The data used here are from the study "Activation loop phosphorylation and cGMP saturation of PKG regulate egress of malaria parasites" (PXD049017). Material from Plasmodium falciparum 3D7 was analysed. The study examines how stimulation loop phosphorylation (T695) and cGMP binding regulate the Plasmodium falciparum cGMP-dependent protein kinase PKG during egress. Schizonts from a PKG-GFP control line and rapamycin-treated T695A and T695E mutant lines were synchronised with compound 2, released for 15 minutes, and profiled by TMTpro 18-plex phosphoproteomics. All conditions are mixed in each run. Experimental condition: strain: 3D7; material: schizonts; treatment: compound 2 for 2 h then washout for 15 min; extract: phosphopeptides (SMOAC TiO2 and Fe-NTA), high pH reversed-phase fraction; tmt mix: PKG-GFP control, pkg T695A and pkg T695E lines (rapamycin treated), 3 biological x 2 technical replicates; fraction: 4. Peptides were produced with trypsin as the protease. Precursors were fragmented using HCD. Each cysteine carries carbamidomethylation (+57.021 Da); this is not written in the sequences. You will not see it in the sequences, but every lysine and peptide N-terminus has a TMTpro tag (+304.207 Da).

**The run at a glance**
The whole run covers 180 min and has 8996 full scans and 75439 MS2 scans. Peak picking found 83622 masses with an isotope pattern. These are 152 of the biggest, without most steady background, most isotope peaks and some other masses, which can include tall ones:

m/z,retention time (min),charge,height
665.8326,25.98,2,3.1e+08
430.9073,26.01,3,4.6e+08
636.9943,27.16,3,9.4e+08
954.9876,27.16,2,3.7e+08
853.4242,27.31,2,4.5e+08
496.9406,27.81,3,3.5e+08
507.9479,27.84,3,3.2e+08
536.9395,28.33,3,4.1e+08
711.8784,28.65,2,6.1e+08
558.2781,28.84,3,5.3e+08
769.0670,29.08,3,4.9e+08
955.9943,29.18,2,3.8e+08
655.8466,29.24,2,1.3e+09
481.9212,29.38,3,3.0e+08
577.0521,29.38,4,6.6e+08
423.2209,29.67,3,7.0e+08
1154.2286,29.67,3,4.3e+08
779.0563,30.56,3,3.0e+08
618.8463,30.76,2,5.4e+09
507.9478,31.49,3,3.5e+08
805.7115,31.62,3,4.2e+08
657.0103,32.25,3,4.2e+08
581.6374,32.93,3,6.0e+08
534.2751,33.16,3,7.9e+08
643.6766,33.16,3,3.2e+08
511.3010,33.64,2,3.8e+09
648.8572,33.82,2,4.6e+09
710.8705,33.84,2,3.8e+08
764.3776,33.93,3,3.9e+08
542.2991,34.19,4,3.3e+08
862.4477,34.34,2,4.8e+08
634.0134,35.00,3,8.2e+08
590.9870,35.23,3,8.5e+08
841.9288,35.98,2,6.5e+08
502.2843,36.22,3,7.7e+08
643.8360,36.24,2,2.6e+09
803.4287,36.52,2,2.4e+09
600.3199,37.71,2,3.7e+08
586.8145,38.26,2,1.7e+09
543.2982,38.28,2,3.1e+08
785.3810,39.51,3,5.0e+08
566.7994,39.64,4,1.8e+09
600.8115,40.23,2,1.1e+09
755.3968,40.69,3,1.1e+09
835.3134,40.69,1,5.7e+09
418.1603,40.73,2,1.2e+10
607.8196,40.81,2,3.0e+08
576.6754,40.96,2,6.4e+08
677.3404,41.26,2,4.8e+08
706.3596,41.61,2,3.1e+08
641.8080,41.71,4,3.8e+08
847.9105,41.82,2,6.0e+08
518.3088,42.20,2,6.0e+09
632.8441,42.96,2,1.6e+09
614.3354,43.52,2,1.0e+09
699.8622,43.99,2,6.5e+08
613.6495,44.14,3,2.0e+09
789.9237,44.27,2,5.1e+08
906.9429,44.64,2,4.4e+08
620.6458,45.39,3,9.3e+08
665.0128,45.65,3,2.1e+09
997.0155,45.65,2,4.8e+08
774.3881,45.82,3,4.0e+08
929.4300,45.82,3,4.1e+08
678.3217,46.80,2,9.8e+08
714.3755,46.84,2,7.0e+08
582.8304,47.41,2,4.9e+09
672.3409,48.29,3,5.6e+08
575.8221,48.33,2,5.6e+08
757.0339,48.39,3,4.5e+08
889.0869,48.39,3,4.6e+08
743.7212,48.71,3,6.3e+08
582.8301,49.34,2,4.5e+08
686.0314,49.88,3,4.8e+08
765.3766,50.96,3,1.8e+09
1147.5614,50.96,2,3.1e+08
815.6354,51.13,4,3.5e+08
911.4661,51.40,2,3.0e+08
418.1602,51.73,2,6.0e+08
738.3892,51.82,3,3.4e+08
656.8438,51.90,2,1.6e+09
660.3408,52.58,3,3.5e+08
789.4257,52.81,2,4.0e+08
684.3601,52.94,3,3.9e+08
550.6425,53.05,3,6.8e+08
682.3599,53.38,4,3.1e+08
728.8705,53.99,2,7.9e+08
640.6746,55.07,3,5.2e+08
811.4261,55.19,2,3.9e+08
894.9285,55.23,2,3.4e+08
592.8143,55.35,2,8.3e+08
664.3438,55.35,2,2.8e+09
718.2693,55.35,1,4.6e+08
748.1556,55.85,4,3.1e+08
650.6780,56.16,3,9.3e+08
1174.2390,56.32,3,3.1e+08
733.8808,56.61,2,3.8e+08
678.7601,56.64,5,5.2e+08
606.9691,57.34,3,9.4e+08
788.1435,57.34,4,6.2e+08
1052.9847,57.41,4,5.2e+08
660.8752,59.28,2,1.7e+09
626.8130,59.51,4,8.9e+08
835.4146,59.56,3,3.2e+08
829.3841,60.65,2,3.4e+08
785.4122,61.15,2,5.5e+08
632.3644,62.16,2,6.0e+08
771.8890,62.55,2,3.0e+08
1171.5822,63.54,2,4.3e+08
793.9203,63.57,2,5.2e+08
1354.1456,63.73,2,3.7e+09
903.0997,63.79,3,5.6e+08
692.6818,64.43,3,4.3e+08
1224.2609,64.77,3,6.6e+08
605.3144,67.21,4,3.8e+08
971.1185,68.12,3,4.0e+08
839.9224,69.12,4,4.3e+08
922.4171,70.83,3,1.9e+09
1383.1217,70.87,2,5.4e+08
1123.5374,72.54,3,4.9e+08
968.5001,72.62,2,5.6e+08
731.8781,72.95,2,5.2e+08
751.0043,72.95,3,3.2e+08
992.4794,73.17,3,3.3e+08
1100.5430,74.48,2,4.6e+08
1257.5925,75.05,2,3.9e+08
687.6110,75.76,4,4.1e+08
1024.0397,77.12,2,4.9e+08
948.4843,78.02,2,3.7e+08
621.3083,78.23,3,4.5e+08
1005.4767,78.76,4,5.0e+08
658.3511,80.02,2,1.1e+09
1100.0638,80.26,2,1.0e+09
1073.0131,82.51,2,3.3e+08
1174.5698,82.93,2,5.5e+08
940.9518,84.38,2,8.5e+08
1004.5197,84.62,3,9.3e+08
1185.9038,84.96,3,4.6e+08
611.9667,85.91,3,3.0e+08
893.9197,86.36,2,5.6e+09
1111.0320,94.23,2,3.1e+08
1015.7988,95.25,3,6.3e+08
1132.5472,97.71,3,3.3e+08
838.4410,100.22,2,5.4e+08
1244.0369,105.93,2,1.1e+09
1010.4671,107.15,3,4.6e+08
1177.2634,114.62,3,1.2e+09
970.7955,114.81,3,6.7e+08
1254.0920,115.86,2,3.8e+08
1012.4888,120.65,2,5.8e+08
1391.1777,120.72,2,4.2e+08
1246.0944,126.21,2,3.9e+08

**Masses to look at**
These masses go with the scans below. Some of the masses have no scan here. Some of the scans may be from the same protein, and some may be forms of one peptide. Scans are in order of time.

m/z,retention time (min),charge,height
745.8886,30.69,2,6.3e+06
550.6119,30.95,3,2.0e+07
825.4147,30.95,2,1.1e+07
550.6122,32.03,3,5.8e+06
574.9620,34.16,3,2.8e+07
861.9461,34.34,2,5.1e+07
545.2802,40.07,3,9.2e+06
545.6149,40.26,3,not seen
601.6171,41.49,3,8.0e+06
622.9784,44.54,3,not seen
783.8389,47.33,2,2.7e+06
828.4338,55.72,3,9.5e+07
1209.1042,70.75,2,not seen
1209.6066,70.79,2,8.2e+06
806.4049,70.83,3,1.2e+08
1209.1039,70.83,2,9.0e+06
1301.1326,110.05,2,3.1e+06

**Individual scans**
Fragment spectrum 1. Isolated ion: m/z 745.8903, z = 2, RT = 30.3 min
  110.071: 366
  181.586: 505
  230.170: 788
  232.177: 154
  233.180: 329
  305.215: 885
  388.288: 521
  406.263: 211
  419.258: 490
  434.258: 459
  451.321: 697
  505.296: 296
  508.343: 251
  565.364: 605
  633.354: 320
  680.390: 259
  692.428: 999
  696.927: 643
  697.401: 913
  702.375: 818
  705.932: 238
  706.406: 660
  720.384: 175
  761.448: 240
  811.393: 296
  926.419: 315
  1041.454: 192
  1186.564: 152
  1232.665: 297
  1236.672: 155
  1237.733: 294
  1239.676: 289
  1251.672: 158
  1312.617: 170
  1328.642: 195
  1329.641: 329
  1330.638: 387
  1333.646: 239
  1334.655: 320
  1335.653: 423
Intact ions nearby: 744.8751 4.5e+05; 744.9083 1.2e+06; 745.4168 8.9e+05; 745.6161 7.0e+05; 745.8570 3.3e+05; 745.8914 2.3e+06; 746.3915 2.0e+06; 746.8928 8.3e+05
Best hit: NNYDDNK (40%); alternatively NYDNDNK (10%)
Another sequence also explains some of the peaks.
Ions assigned (first sequence): whole tag (305.215) | y1 (451.321) | y2 (565.364) | b1 (419.258) | b5 (926.419) | b4 (811.393) | y3 (680.390)

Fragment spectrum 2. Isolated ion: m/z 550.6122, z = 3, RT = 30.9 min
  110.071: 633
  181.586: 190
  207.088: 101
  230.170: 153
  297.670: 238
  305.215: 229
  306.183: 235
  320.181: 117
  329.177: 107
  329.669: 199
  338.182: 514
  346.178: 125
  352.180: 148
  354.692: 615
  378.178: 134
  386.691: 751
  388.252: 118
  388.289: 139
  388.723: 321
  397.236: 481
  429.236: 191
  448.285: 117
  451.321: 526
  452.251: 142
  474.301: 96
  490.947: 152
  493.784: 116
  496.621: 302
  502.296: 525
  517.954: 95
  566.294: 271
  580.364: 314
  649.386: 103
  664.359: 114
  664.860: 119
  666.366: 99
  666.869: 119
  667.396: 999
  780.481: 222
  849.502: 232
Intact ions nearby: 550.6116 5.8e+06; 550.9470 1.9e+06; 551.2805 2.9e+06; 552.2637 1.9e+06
Best hit: M(+15.99)NHS(+79.97)ISEK (99%)
Ions assigned: y3 (667.396) | b4-H3PO4 2+ (386.691) | H immonium (110.071) | y1 (451.321) | b2-CH4SO (502.296) | y2 (580.364) | b2 (566.294) | y5-H3PO4 (849.502) | whole tag (305.215) | y4 (780.481) | b3 2+ (352.180) | b1 (452.251) | y6-H3PO4 2+ (493.784) | y3-H2O (649.386) | parent-H3PO4 3+ (517.954)

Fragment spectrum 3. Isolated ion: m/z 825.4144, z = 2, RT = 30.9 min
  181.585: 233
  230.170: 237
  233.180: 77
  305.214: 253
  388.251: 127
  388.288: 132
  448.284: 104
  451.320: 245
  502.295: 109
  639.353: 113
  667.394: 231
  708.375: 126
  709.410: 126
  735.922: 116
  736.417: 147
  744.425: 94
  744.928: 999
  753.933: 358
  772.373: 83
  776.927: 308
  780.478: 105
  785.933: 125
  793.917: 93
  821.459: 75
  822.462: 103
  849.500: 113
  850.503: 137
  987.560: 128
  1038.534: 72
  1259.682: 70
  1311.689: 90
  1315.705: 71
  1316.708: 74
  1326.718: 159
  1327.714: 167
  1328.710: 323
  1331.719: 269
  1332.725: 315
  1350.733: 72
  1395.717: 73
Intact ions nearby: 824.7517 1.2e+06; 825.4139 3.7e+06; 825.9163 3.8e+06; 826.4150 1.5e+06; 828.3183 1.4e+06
The same neutral mass as scan 2, in a different charge state and at about the same time. Shared peaks include that scan's y1, y3 and y4.
Best hit: M(+15.99)NHS(+79.97)ISEK (90%)
Ions assigned: whole tag (305.214) | y1 (451.320) | y3 (667.394) | y5-H3PO4 (849.500) | b3-CH4SO (639.353) | b2-CH4SO (502.295) | y4 (780.478) | b4-H3PO4 (772.373)

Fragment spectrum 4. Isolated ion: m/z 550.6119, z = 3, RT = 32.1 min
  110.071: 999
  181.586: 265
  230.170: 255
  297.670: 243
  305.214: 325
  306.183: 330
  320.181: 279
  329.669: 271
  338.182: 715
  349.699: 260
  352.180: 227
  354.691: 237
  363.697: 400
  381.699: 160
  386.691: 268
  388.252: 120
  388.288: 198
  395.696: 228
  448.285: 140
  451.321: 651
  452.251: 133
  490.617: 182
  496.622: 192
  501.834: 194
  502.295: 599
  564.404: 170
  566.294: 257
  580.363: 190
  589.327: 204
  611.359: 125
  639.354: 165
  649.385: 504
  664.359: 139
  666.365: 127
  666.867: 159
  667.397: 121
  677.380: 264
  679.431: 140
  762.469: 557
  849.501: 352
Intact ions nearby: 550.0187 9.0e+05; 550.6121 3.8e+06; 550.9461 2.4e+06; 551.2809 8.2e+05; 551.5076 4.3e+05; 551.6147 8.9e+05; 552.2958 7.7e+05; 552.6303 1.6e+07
Same precursor as scan 2. A modification may sit on another residue here, which would move the fragments between the two sites. Recurring here: scan 2's b1, b2, b3 2+, y1 and y2.
Best hit: M(+15.99)NHSIS(+79.97)EK (75%); alternatively M(+15.99)NHS(+79.97)ISEK (20%)
The site of the modification is ambiguous.
Ions assigned (first sequence): H immonium (110.071) | int HSI (338.182) | y1 (451.321) | b2-CH4SO (502.295) | y4-H3PO4 (762.469) | y3-H3PO4 (649.385) | y5-H3PO4 (849.501) | whole tag (305.214) | b4-H2O 2+ (386.691) | b2 (566.294) | b4 2+ (395.696) | b3 2+ (352.180) | y2 (580.363) | b3-CH4SO (639.354) | b1 (452.251)

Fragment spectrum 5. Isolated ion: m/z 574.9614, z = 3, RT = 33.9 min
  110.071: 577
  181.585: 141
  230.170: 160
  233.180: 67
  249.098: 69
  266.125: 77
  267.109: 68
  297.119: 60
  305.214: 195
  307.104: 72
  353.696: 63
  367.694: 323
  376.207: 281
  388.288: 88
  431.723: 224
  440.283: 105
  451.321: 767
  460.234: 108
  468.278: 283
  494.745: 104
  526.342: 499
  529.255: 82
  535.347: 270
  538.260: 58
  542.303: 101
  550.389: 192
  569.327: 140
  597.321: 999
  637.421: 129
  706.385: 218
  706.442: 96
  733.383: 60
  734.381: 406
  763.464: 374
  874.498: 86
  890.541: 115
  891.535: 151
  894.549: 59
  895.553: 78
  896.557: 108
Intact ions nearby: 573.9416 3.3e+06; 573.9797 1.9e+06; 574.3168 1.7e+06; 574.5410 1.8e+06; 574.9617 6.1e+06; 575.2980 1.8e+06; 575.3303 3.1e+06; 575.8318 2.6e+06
Best hit: YEHQGS(+79.97)SVK (98%)
Ions assigned: b2 (597.321) | y1 (451.321) | H immonium (110.071) | b3 (734.381) | y5-H3PO4 (763.464) | b3 2+ (367.694) | b1 (468.278) | b4 2+ (431.723) | a3 (706.385) | whole tag (305.214) | y2 (550.389) | a2 (569.327) | y3 (637.421) | b5 2+ (460.234) | a1 (440.283) | b6-H3PO4 2+ (494.745) | parent-H3PO4 3+ (542.303) | y4-H3PO4 (706.442) | int HQ (266.125) | int EH-H2O (249.098) | int EH (267.109) | b7-H3PO4 2+ (538.260)

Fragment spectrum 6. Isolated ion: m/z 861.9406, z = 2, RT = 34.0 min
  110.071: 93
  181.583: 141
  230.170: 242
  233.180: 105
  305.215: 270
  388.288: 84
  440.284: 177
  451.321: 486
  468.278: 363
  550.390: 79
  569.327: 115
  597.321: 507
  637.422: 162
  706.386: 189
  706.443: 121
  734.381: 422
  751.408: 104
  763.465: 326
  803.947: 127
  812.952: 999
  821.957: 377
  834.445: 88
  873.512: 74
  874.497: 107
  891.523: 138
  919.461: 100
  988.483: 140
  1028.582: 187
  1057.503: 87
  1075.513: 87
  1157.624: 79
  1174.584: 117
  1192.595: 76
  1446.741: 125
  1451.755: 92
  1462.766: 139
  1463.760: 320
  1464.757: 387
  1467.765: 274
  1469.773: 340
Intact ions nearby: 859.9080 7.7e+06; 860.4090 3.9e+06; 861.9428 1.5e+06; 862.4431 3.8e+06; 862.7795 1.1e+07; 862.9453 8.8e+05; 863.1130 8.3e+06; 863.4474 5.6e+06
The same neutral mass as scan 5, in a different charge state and at about the same time. The peaks in common include that scan's b1, b2, b3, y1, y2 and y3.
Best hit: YEHQGS(+79.97)SVK (98%)
Ions assigned: parent-H3PO4 2+ (812.952) | b2 (597.321) | y1 (451.321) | b3 (734.381) | b1 (468.278) | y5-H3PO4 (763.465) | whole tag (305.215) | a3 (706.386) | y7-H3PO4 (1028.582) | a1 (440.284) | y3 (637.422) | b6-H3PO4 (988.483) | y6-H3PO4 (891.523) | y4-H3PO4 (706.443) | b8-H3PO4 (1174.584) | a2 (569.327) | b5 (919.461) | H immonium (110.071) | b7-H3PO4 (1075.513) | y8-H3PO4 (1157.624) | y2 (550.390)

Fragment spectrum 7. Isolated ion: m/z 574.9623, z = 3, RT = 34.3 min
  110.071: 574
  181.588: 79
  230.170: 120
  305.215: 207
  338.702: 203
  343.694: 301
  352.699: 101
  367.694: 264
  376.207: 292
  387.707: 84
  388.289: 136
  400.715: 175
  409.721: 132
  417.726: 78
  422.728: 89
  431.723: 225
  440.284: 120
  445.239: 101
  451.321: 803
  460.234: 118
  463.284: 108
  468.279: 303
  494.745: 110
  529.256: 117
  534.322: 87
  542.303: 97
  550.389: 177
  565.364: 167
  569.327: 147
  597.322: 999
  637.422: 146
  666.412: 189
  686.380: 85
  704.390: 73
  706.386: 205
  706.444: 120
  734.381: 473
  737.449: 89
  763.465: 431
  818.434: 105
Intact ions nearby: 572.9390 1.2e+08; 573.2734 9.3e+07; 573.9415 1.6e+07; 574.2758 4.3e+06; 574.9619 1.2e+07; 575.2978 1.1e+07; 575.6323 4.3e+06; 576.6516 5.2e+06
The same neutral mass as scan 6, in a different charge state and at about the same time. Shared peaks include that scan's b1, b2, b3, y1, y2 and y3.
Best hit: YEHQGS(+79.97)SVK (98%)
Ions assigned: b2 (597.322) | y1 (451.321) | H immonium (110.071) | b3 (734.381) | y5-H3PO4 (763.465) | b1 (468.279) | b3 2+ (367.694) | b4 2+ (431.723) | whole tag (305.215) | a3 (706.386) | y2 (550.389) | a2 (569.327) | y3 (637.422) | y4-H3PO4 (706.444) | a1 (440.284) | b5 2+ (460.234) | b6-H3PO4 2+ (494.745) | parent-H3PO4 3+ (542.303)

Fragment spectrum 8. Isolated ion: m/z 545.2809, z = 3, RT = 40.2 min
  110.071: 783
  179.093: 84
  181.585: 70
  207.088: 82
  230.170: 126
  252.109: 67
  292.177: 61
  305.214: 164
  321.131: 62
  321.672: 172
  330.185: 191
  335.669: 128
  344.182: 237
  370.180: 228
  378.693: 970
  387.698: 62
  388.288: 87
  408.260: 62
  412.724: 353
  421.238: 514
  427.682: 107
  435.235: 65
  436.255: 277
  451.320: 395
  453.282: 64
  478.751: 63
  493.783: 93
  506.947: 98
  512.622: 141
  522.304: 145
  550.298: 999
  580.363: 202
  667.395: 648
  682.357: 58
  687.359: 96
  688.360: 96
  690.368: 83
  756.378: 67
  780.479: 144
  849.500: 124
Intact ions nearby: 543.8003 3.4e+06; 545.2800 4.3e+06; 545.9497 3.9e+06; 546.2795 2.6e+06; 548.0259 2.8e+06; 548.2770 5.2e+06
Against scan 3, this peptide measures about 15.99 Da lighter. Recurring here: that scan's y1, y3 and y4.
Best hit: MNHS(+79.97)ISEK (99%)
Ions assigned: b2 (550.298) | b4-H3PO4 2+ (378.693) | H immonium (110.071) | y3 (667.395) | y1 (451.320) | b1 (436.255) | b3 2+ (344.182) | y2 (580.363) | whole tag (305.214) | a2 (522.304) | y4 (780.479) | parent-H3PO4 3+ (512.622) | b3-NH3 2+ (335.669) | y5-H3PO4 (849.500) | b4 2+ (427.682) | b3 (687.359) | y6-H3PO4 2+ (493.783) | b4-H3PO4 (756.378) | int NH (252.109) | b5-H3PO4 2+ (435.235) | b6-H3PO4 2+ (478.751) | a1 (408.260)

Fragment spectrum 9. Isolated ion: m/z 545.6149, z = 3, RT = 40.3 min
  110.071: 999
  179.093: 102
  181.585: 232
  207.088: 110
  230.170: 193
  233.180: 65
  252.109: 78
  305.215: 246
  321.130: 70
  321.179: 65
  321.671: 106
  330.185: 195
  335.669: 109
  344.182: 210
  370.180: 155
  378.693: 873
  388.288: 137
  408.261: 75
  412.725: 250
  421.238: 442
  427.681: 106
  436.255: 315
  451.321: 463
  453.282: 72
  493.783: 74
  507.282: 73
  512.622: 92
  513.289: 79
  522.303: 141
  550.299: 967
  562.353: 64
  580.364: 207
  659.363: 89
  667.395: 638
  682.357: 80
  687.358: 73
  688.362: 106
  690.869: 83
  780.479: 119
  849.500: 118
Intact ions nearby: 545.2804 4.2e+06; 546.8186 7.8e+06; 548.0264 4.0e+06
Best hit: MNHS(+79.97)ISEK via the M+1 peak (99%)
Ions assigned: H immonium (110.071) | b2 (550.299) | b4-H3PO4 2+ (378.693) | y3 (667.395) | y1 (451.321) | b1 (436.255) | whole tag (305.215) | b3 2+ (344.182) | y2 (580.364) | a2 (522.303) | y4 (780.479) | y5-H3PO4 (849.500) | b3-NH3 2+ (335.669) | b4 2+ (427.681) | b3 isotope (688.362) | parent-H3PO4 3+ (512.622) | a3 (659.363) | int NH (252.109) | a1 (408.261) | y6-H3PO4 2+ (493.783) | b3 (687.358) | y2-H2O (562.353)

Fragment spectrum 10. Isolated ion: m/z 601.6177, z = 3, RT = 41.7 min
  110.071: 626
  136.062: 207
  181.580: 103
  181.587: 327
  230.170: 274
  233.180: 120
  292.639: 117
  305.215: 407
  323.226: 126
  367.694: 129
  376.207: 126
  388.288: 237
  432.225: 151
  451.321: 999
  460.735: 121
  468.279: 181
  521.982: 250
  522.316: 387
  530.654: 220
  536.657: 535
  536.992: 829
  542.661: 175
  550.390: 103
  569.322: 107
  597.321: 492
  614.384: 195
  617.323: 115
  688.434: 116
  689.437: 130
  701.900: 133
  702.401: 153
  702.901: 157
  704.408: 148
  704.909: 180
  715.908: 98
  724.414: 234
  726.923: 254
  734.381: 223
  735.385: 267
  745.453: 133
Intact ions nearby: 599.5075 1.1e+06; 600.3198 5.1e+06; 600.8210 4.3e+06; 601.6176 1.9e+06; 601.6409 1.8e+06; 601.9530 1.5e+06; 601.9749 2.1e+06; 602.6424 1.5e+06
Relative to scan 6, the neutral mass is about 79.96 Da heavier. Shared peaks include scan 6's b1, b2, b3, y1 and y2.
Best hit: YEHQGS(+79.97)S(+79.97)VK (99%)
Ions assigned: y1 (451.321) | H immonium (110.071) | b2 (597.321) | whole tag (305.215) | b3 (734.381) | b1 (468.279) | b3 2+ (367.694) | a2 (569.322) | y2 (550.390)

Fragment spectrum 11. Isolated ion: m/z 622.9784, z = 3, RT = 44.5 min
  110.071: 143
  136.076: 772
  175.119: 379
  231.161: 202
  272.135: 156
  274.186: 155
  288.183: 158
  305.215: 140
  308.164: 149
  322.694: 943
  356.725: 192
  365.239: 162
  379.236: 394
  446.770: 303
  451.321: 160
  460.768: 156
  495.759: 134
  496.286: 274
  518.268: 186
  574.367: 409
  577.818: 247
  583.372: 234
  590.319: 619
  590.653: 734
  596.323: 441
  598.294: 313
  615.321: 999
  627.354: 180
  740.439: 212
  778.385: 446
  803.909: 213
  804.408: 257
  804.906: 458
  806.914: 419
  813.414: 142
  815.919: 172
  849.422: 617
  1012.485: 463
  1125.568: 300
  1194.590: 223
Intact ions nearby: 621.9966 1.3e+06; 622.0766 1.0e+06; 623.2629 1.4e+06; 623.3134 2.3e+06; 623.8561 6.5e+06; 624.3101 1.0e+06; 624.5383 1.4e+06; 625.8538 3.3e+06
Best hit: RNS(+79.97)LYAYPTQNR (99%)
Ions assigned: y5 (615.321) | b3-H3PO4 2+ (322.694) | Y immonium (136.076) | parent-H3PO4 3+ isotope (590.653) | parent-H3PO4 3+ (590.319) | y7 (849.422) | y8 (1012.485) | y6 (778.385) | b4-H3PO4 2+ (379.236) | y1 (175.119) | y5-NH3 (598.294) | y9 (1125.568) | b6-H3PO4 2+ (496.286) | b7-H3PO4 2+ (577.818) | y10-H3PO4 (1194.590) | b1 2+ (231.161) | y4 (518.268) | b2 2+ (288.183) | y2-NH3 (272.135) | b5-H3PO4 2+ (460.768) | y5 2+ (308.164) | whole tag (305.215)

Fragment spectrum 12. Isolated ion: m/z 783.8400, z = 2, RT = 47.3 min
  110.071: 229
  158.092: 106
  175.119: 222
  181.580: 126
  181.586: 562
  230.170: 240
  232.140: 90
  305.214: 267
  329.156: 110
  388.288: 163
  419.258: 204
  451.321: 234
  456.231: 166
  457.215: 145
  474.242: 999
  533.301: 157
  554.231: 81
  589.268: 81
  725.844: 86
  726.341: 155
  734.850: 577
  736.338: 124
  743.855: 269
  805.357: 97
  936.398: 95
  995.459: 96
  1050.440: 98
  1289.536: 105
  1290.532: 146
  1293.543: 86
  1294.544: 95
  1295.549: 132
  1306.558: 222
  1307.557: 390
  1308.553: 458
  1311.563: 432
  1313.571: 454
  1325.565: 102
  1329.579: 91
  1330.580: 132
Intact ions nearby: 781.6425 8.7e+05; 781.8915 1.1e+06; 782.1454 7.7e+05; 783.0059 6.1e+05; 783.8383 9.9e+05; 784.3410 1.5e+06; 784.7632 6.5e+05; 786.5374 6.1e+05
Best hit: NNMS(+79.97)FDQNGR (99%)
Ions assigned: y4 (474.242) | parent-H3PO4 2+ (734.850) | whole tag (305.214) | y1 (175.119) | b1 (419.258) | y4-H2O (456.231) | b2 (533.301) | y4-NH3 (457.215) | y6 (736.338) | y3-NH3 (329.156) | y1-NH3 (158.092) | y9-H3PO4 (1050.440) | y7-H3PO4 (805.357) | b6-H3PO4 (995.459) | y8-H3PO4 (936.398) | y2 (232.140) | y5 (589.268)

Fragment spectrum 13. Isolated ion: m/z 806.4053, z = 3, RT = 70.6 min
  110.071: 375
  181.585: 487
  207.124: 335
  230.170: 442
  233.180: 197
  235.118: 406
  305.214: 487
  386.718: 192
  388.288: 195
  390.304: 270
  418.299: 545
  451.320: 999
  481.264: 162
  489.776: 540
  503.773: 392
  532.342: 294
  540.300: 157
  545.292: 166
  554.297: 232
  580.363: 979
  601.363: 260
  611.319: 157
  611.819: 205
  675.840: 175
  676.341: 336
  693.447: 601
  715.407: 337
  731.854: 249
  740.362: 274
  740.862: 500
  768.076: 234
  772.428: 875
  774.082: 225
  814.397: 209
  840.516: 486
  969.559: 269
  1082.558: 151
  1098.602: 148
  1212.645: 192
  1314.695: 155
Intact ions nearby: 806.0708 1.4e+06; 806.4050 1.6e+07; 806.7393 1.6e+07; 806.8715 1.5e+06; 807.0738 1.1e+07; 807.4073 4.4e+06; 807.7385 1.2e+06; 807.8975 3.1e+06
Best hit: INS(+79.97)NGPHTNEEFIEK (99%)
Ions assigned: y1 (451.320) | y2 (580.363) | b5-H3PO4 (772.428) | y3 (693.447) | b1 (418.299) | whole tag (305.214) | y4 (840.516) | int PH (235.118) | b7-H3PO4 2+ (503.773) | H immonium (110.071) | b4-H3PO4 (715.407) | int PH-CO (207.124) | b2 (532.342) | b11-H3PO4 2+ (740.362) | a1 (390.304) | y5 (969.559) | b3-H3PO4 (601.363) | b8-H3PO4 2+ (554.297) | b9-H3PO4 2+ isotope (611.819) | y7 (1212.645) | b10-H3PO4 2+ (675.840) | b9-H3PO4 2+ (611.319) | y6 (1098.602)

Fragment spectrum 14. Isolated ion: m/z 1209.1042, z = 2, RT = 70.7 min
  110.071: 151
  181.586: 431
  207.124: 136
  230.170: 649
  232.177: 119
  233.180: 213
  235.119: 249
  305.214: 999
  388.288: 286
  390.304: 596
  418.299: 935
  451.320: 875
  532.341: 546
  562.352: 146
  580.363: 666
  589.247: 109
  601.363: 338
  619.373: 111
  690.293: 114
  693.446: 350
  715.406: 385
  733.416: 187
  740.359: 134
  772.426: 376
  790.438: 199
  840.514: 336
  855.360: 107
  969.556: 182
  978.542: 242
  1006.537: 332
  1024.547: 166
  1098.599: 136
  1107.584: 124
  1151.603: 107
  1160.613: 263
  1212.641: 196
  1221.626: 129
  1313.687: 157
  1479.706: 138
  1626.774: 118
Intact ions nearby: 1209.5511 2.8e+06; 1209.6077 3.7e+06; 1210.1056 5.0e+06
Same neutral mass as scan 13, in a different charge state and at about the same time. A modification may sit on another residue here, which would move the fragments between the two sites. Shared peaks include that scan's b2, y1, y2, y3, y4, y5, y6 and y7.
Best hit: INSNGPHT(+79.97)NEEFIEK (95%)
Ions assigned: whole tag (305.214) | b1 (418.299) | y1 (451.320) | y2 (580.363) | a1 (390.304) | b2 (532.341) | b4-H2O (715.406) | b5-H2O (772.426) | y3 (693.446) | b3-H2O (601.363) | y4 (840.514) | b7-H2O (1006.537) | int PH (235.119) | b5 (790.438) | y7 (1212.641) | b4 (733.416) | y5 (969.556) | b7 (1024.547) | H immonium (110.071) | y2-H2O (562.352) | b11-H3PO4 (1479.706) | y6 (1098.599) | int PH-CO (207.124) | b11-H3PO4 2+ (740.359) | b9-H3PO4 (1221.626) | b8-H3PO4 (1107.584) | b12-H3PO4 (1626.774) | b3 (619.373)

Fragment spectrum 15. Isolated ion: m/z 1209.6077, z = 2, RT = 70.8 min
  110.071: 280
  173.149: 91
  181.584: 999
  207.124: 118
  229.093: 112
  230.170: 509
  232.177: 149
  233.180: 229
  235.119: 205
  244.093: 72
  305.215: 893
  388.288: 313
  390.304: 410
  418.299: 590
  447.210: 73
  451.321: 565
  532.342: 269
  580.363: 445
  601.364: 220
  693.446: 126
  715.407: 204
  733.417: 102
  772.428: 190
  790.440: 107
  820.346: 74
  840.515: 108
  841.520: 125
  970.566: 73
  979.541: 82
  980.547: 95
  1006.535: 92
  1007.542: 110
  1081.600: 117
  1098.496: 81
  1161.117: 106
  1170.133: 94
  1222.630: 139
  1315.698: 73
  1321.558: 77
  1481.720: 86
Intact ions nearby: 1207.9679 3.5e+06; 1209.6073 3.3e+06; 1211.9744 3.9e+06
Best hit: INS(+79.97)NGPHTNEEFIEK via the M+1 peak (65%); alternatively INSNGPHT(+79.97)NEEFIEK via the M+1 peak (30%)
The site of the modification is ambiguous.
Ions assigned (first sequence): whole tag (305.215) | b1 (418.299) | y1 (451.321) | y2 (580.363) | a1 (390.304) | H immonium (110.071) | b2 (532.342) | b3-H3PO4 (601.364) | b4-H3PO4 (715.407) | b5-H3PO4 (772.428) | y3 (693.446) | y4 isotope (841.520) | b7-H3PO4 isotope (1007.542) | y4 (840.515) | b7-H3PO4 (1006.535)

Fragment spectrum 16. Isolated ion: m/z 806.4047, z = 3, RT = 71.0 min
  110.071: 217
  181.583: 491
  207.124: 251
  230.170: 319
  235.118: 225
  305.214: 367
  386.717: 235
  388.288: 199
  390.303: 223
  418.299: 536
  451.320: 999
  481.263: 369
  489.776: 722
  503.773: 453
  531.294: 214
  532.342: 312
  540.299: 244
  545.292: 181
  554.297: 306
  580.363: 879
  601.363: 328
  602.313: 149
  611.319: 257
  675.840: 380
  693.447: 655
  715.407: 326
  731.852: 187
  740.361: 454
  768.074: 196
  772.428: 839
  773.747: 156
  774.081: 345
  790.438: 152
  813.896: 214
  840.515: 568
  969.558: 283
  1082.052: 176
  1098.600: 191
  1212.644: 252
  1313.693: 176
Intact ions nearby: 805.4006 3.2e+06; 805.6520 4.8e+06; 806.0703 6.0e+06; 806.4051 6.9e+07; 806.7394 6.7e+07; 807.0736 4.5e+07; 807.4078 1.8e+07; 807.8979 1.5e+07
The same neutral mass as scan 14, in a different charge state and at about the same time. A modification may sit on another residue here, which would move the fragments between the two sites. Shared peaks include scan 14's b2, y1, y2, y3, y4, y5, y6 and y7.
Best hit: INS(+79.97)NGPHTNEEFIEK (99%)
Ions assigned: y1 (451.320) | y2 (580.363) | b5-H3PO4 (772.428) | y3 (693.447) | y4 (840.515) | b1 (418.299) | b11-H3PO4 2+ (740.361) | b7-H3PO4 2+ (503.773) | b10-H3PO4 2+ (675.840) | whole tag (305.214) | parent-H3PO4 3+ isotope (774.081) | b3-H3PO4 (601.363) | b4-H3PO4 (715.407) | b2 (532.342) | b8-H3PO4 2+ (554.297) | y5 (969.558) | b9-H3PO4 2+ (611.319) | y7 (1212.644) | int PH-CO (207.124) | int PH (235.118) | a1 (390.303) | H immonium (110.071) | b12-H3PO4 2+ (813.896) | y6 (1098.600) | y8 (1313.693) | parent-H3PO4 3+ (773.747)

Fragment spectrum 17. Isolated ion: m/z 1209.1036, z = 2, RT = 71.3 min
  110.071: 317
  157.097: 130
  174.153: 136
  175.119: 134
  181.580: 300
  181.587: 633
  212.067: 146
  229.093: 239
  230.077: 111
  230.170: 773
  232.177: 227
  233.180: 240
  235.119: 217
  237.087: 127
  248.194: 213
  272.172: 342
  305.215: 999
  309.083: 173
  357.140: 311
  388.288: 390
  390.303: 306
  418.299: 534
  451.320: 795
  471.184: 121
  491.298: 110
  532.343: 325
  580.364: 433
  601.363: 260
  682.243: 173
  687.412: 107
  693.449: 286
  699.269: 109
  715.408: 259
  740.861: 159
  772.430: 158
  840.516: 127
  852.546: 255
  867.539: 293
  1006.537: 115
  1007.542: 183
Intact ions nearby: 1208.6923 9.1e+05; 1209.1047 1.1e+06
Same neutral mass as scan 16, in a different charge state and at about the same time. Shared peaks include that scan's b1, b2, y1, y2, y3 and y4.
Best hit: INS(+79.97)NGPHTNEEFIEK (99%)
Ions assigned: whole tag (305.215) | y1 (451.320) | b1 (418.299) | y2 (580.364) | b2 (532.343) | H immonium (110.071) | a1 (390.303) | y3 (693.449) | b3-H3PO4 (601.363) | b4-H3PO4 (715.408) | b5-H3PO4 (772.430) | y4 (840.516) | b7-H3PO4 (1006.537)

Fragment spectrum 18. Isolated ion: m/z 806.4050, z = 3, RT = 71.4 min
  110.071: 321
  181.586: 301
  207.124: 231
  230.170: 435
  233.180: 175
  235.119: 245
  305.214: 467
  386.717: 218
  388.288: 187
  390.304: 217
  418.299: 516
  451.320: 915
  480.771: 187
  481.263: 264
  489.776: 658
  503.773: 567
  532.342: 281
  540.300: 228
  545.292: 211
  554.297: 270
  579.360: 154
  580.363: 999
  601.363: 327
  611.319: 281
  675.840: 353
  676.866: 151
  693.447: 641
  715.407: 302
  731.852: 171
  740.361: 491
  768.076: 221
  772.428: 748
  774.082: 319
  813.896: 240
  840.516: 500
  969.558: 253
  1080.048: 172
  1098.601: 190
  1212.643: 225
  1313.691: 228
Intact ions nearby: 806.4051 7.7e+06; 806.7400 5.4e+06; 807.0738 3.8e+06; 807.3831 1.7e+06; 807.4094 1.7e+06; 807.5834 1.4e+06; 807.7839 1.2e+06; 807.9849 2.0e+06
The same neutral mass as scan 17, at another charge and at about the same time. Shared peaks include that scan's b1, b2, y1, y2, y3 and y4.
Best hit: INS(+79.97)NGPHTNEEFIEK (99%)
Ions assigned: y2 (580.363) | y1 (451.320) | b5-H3PO4 (772.428) | y3 (693.447) | b7-H3PO4 2+ (503.773) | b1 (418.299) | y4 (840.516) | b11-H3PO4 2+ (740.361) | whole tag (305.214) | b10-H3PO4 2+ (675.840) | b3-H3PO4 (601.363) | H immonium (110.071) | b4-H3PO4 (715.407) | b9-H3PO4 2+ (611.319) | b2 (532.342) | b8-H3PO4 2+ (554.297) | y5 (969.558) | int PH (235.119) | b12-H3PO4 2+ (813.896) | int PH-CO (207.124) | y8 (1313.691) | y7 (1212.643) | a1 (390.304) | y6 (1098.601)

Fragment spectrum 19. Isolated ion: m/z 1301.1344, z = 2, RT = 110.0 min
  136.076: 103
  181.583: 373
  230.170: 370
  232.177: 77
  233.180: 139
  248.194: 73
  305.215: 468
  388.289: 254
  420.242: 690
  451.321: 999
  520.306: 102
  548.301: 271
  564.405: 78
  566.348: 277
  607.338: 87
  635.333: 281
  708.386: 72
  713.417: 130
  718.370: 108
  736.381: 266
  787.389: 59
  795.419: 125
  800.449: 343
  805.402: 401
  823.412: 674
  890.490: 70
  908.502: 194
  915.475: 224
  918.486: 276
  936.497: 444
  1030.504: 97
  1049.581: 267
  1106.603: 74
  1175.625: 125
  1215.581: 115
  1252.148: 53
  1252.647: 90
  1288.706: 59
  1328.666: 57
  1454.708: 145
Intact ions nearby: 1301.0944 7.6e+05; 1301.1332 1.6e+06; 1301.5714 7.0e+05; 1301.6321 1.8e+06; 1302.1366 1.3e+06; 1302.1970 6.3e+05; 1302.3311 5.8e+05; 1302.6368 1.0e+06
Best hit: DQSTSIIGS(+79.97)LGQDDSFDK (99%)
Ions assigned: y1 (451.321) | b1 (420.242) | b5 (823.412) | whole tag (305.215) | b6 (936.497) | b5-H2O (805.402) | y4 (800.449) | b3 (635.333) | y2 (566.348) | b6-H2O (918.486) | b2 (548.301) | b7 (1049.581) | b4 (736.381) | y5 (915.475) | a6 (908.502) | y11-H3PO4 (1454.708) | y3 (713.417) | a5 (795.419) | b9-H3PO4 (1175.625) | y8 (1215.581) | b4-H2O (718.370) | a2 (520.306) | y6 (1030.504) | parent-H3PO4 2+ isotope (1252.647) | a3 (607.338) | b8 (1106.603) | a4 (708.386) | b10-H3PO4 (1288.706) | y9 (1328.666) | parent-H3PO4 2+ (1252.148)

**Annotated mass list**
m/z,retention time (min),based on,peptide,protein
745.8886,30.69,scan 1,NNYDDNK (only a guess),"Ubiquitin carboxyl-terminal hydrolase 1, putative (Q8I296), if the peptide is right"
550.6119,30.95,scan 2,M(+15.99)NHS(+79.97)ISEK,"Ubiquitin carboxyl-terminal hydrolase 1, putative (Q8I296)"
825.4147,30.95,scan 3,M(+15.99)NHS(+79.97)ISEK,"Ubiquitin carboxyl-terminal hydrolase 1, putative (Q8I296)"
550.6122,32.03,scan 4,M(+15.99)NHSIS(+79.97)EK (site uncertain),"Ubiquitin carboxyl-terminal hydrolase 1, putative (Q8I296)"
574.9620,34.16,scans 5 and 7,YEHQGS(+79.97)SVK,"Ubiquitin carboxyl-terminal hydrolase 1, putative (Q8I296)"
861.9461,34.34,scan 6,YEHQGS(+79.97)SVK,"Ubiquitin carboxyl-terminal hydrolase 1, putative (Q8I296)"
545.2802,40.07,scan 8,MNHS(+79.97)ISEK,"Ubiquitin carboxyl-terminal hydrolase 1, putative (Q8I296)"
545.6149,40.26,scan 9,MNHS(+79.97)ISEK via the M+1 peak,"Ubiquitin carboxyl-terminal hydrolase 1, putative (Q8I296)"
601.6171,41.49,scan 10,YEHQGS(+79.97)S(+79.97)VK,"Ubiquitin carboxyl-terminal hydrolase 1, putative (Q8I296)"
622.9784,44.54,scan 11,RNS(+79.97)LYAYPTQNR,"Ubiquitin carboxyl-terminal hydrolase 1, putative (Q8I296)"
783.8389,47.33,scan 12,NNMS(+79.97)FDQNGR,"Ubiquitin carboxyl-terminal hydrolase 1, putative (Q8I296)"
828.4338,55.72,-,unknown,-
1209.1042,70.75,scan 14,INSNGPHT(+79.97)NEEFIEK,"Ubiquitin carboxyl-terminal hydrolase 1, putative (Q8I296)"
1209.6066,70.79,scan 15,INS(+79.97)NGPHTNEEFIEK via the M+1 peak (site uncertain),"Ubiquitin carboxyl-terminal hydrolase 1, putative (Q8I296)"
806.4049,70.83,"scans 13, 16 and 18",INS(+79.97)NGPHTNEEFIEK,"Ubiquitin carboxyl-terminal hydrolase 1, putative (Q8I296)"
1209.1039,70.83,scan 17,INS(+79.97)NGPHTNEEFIEK,"Ubiquitin carboxyl-terminal hydrolase 1, putative (Q8I296)"
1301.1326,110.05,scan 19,DQSTSIIGS(+79.97)LGQDDSFDK,"Ubiquitin carboxyl-terminal hydrolase 1, putative (Q8I296)"

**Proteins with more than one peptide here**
- Scans 2, 3, 4, 5, 6, 7, 8, 9, 10, 11, 12, 13, 14, 15, 16, 17, 18 and 19: 6 peptides of Ubiquitin carboxyl-terminal hydrolase 1, putative (PF3D7_0104300, Q8I296). These scans cover residues 2575-2582, 2600-2609, 2826-2834, 2898-2930 and 2993-3004 of its 3499 residues. Scan 1 may belong here too.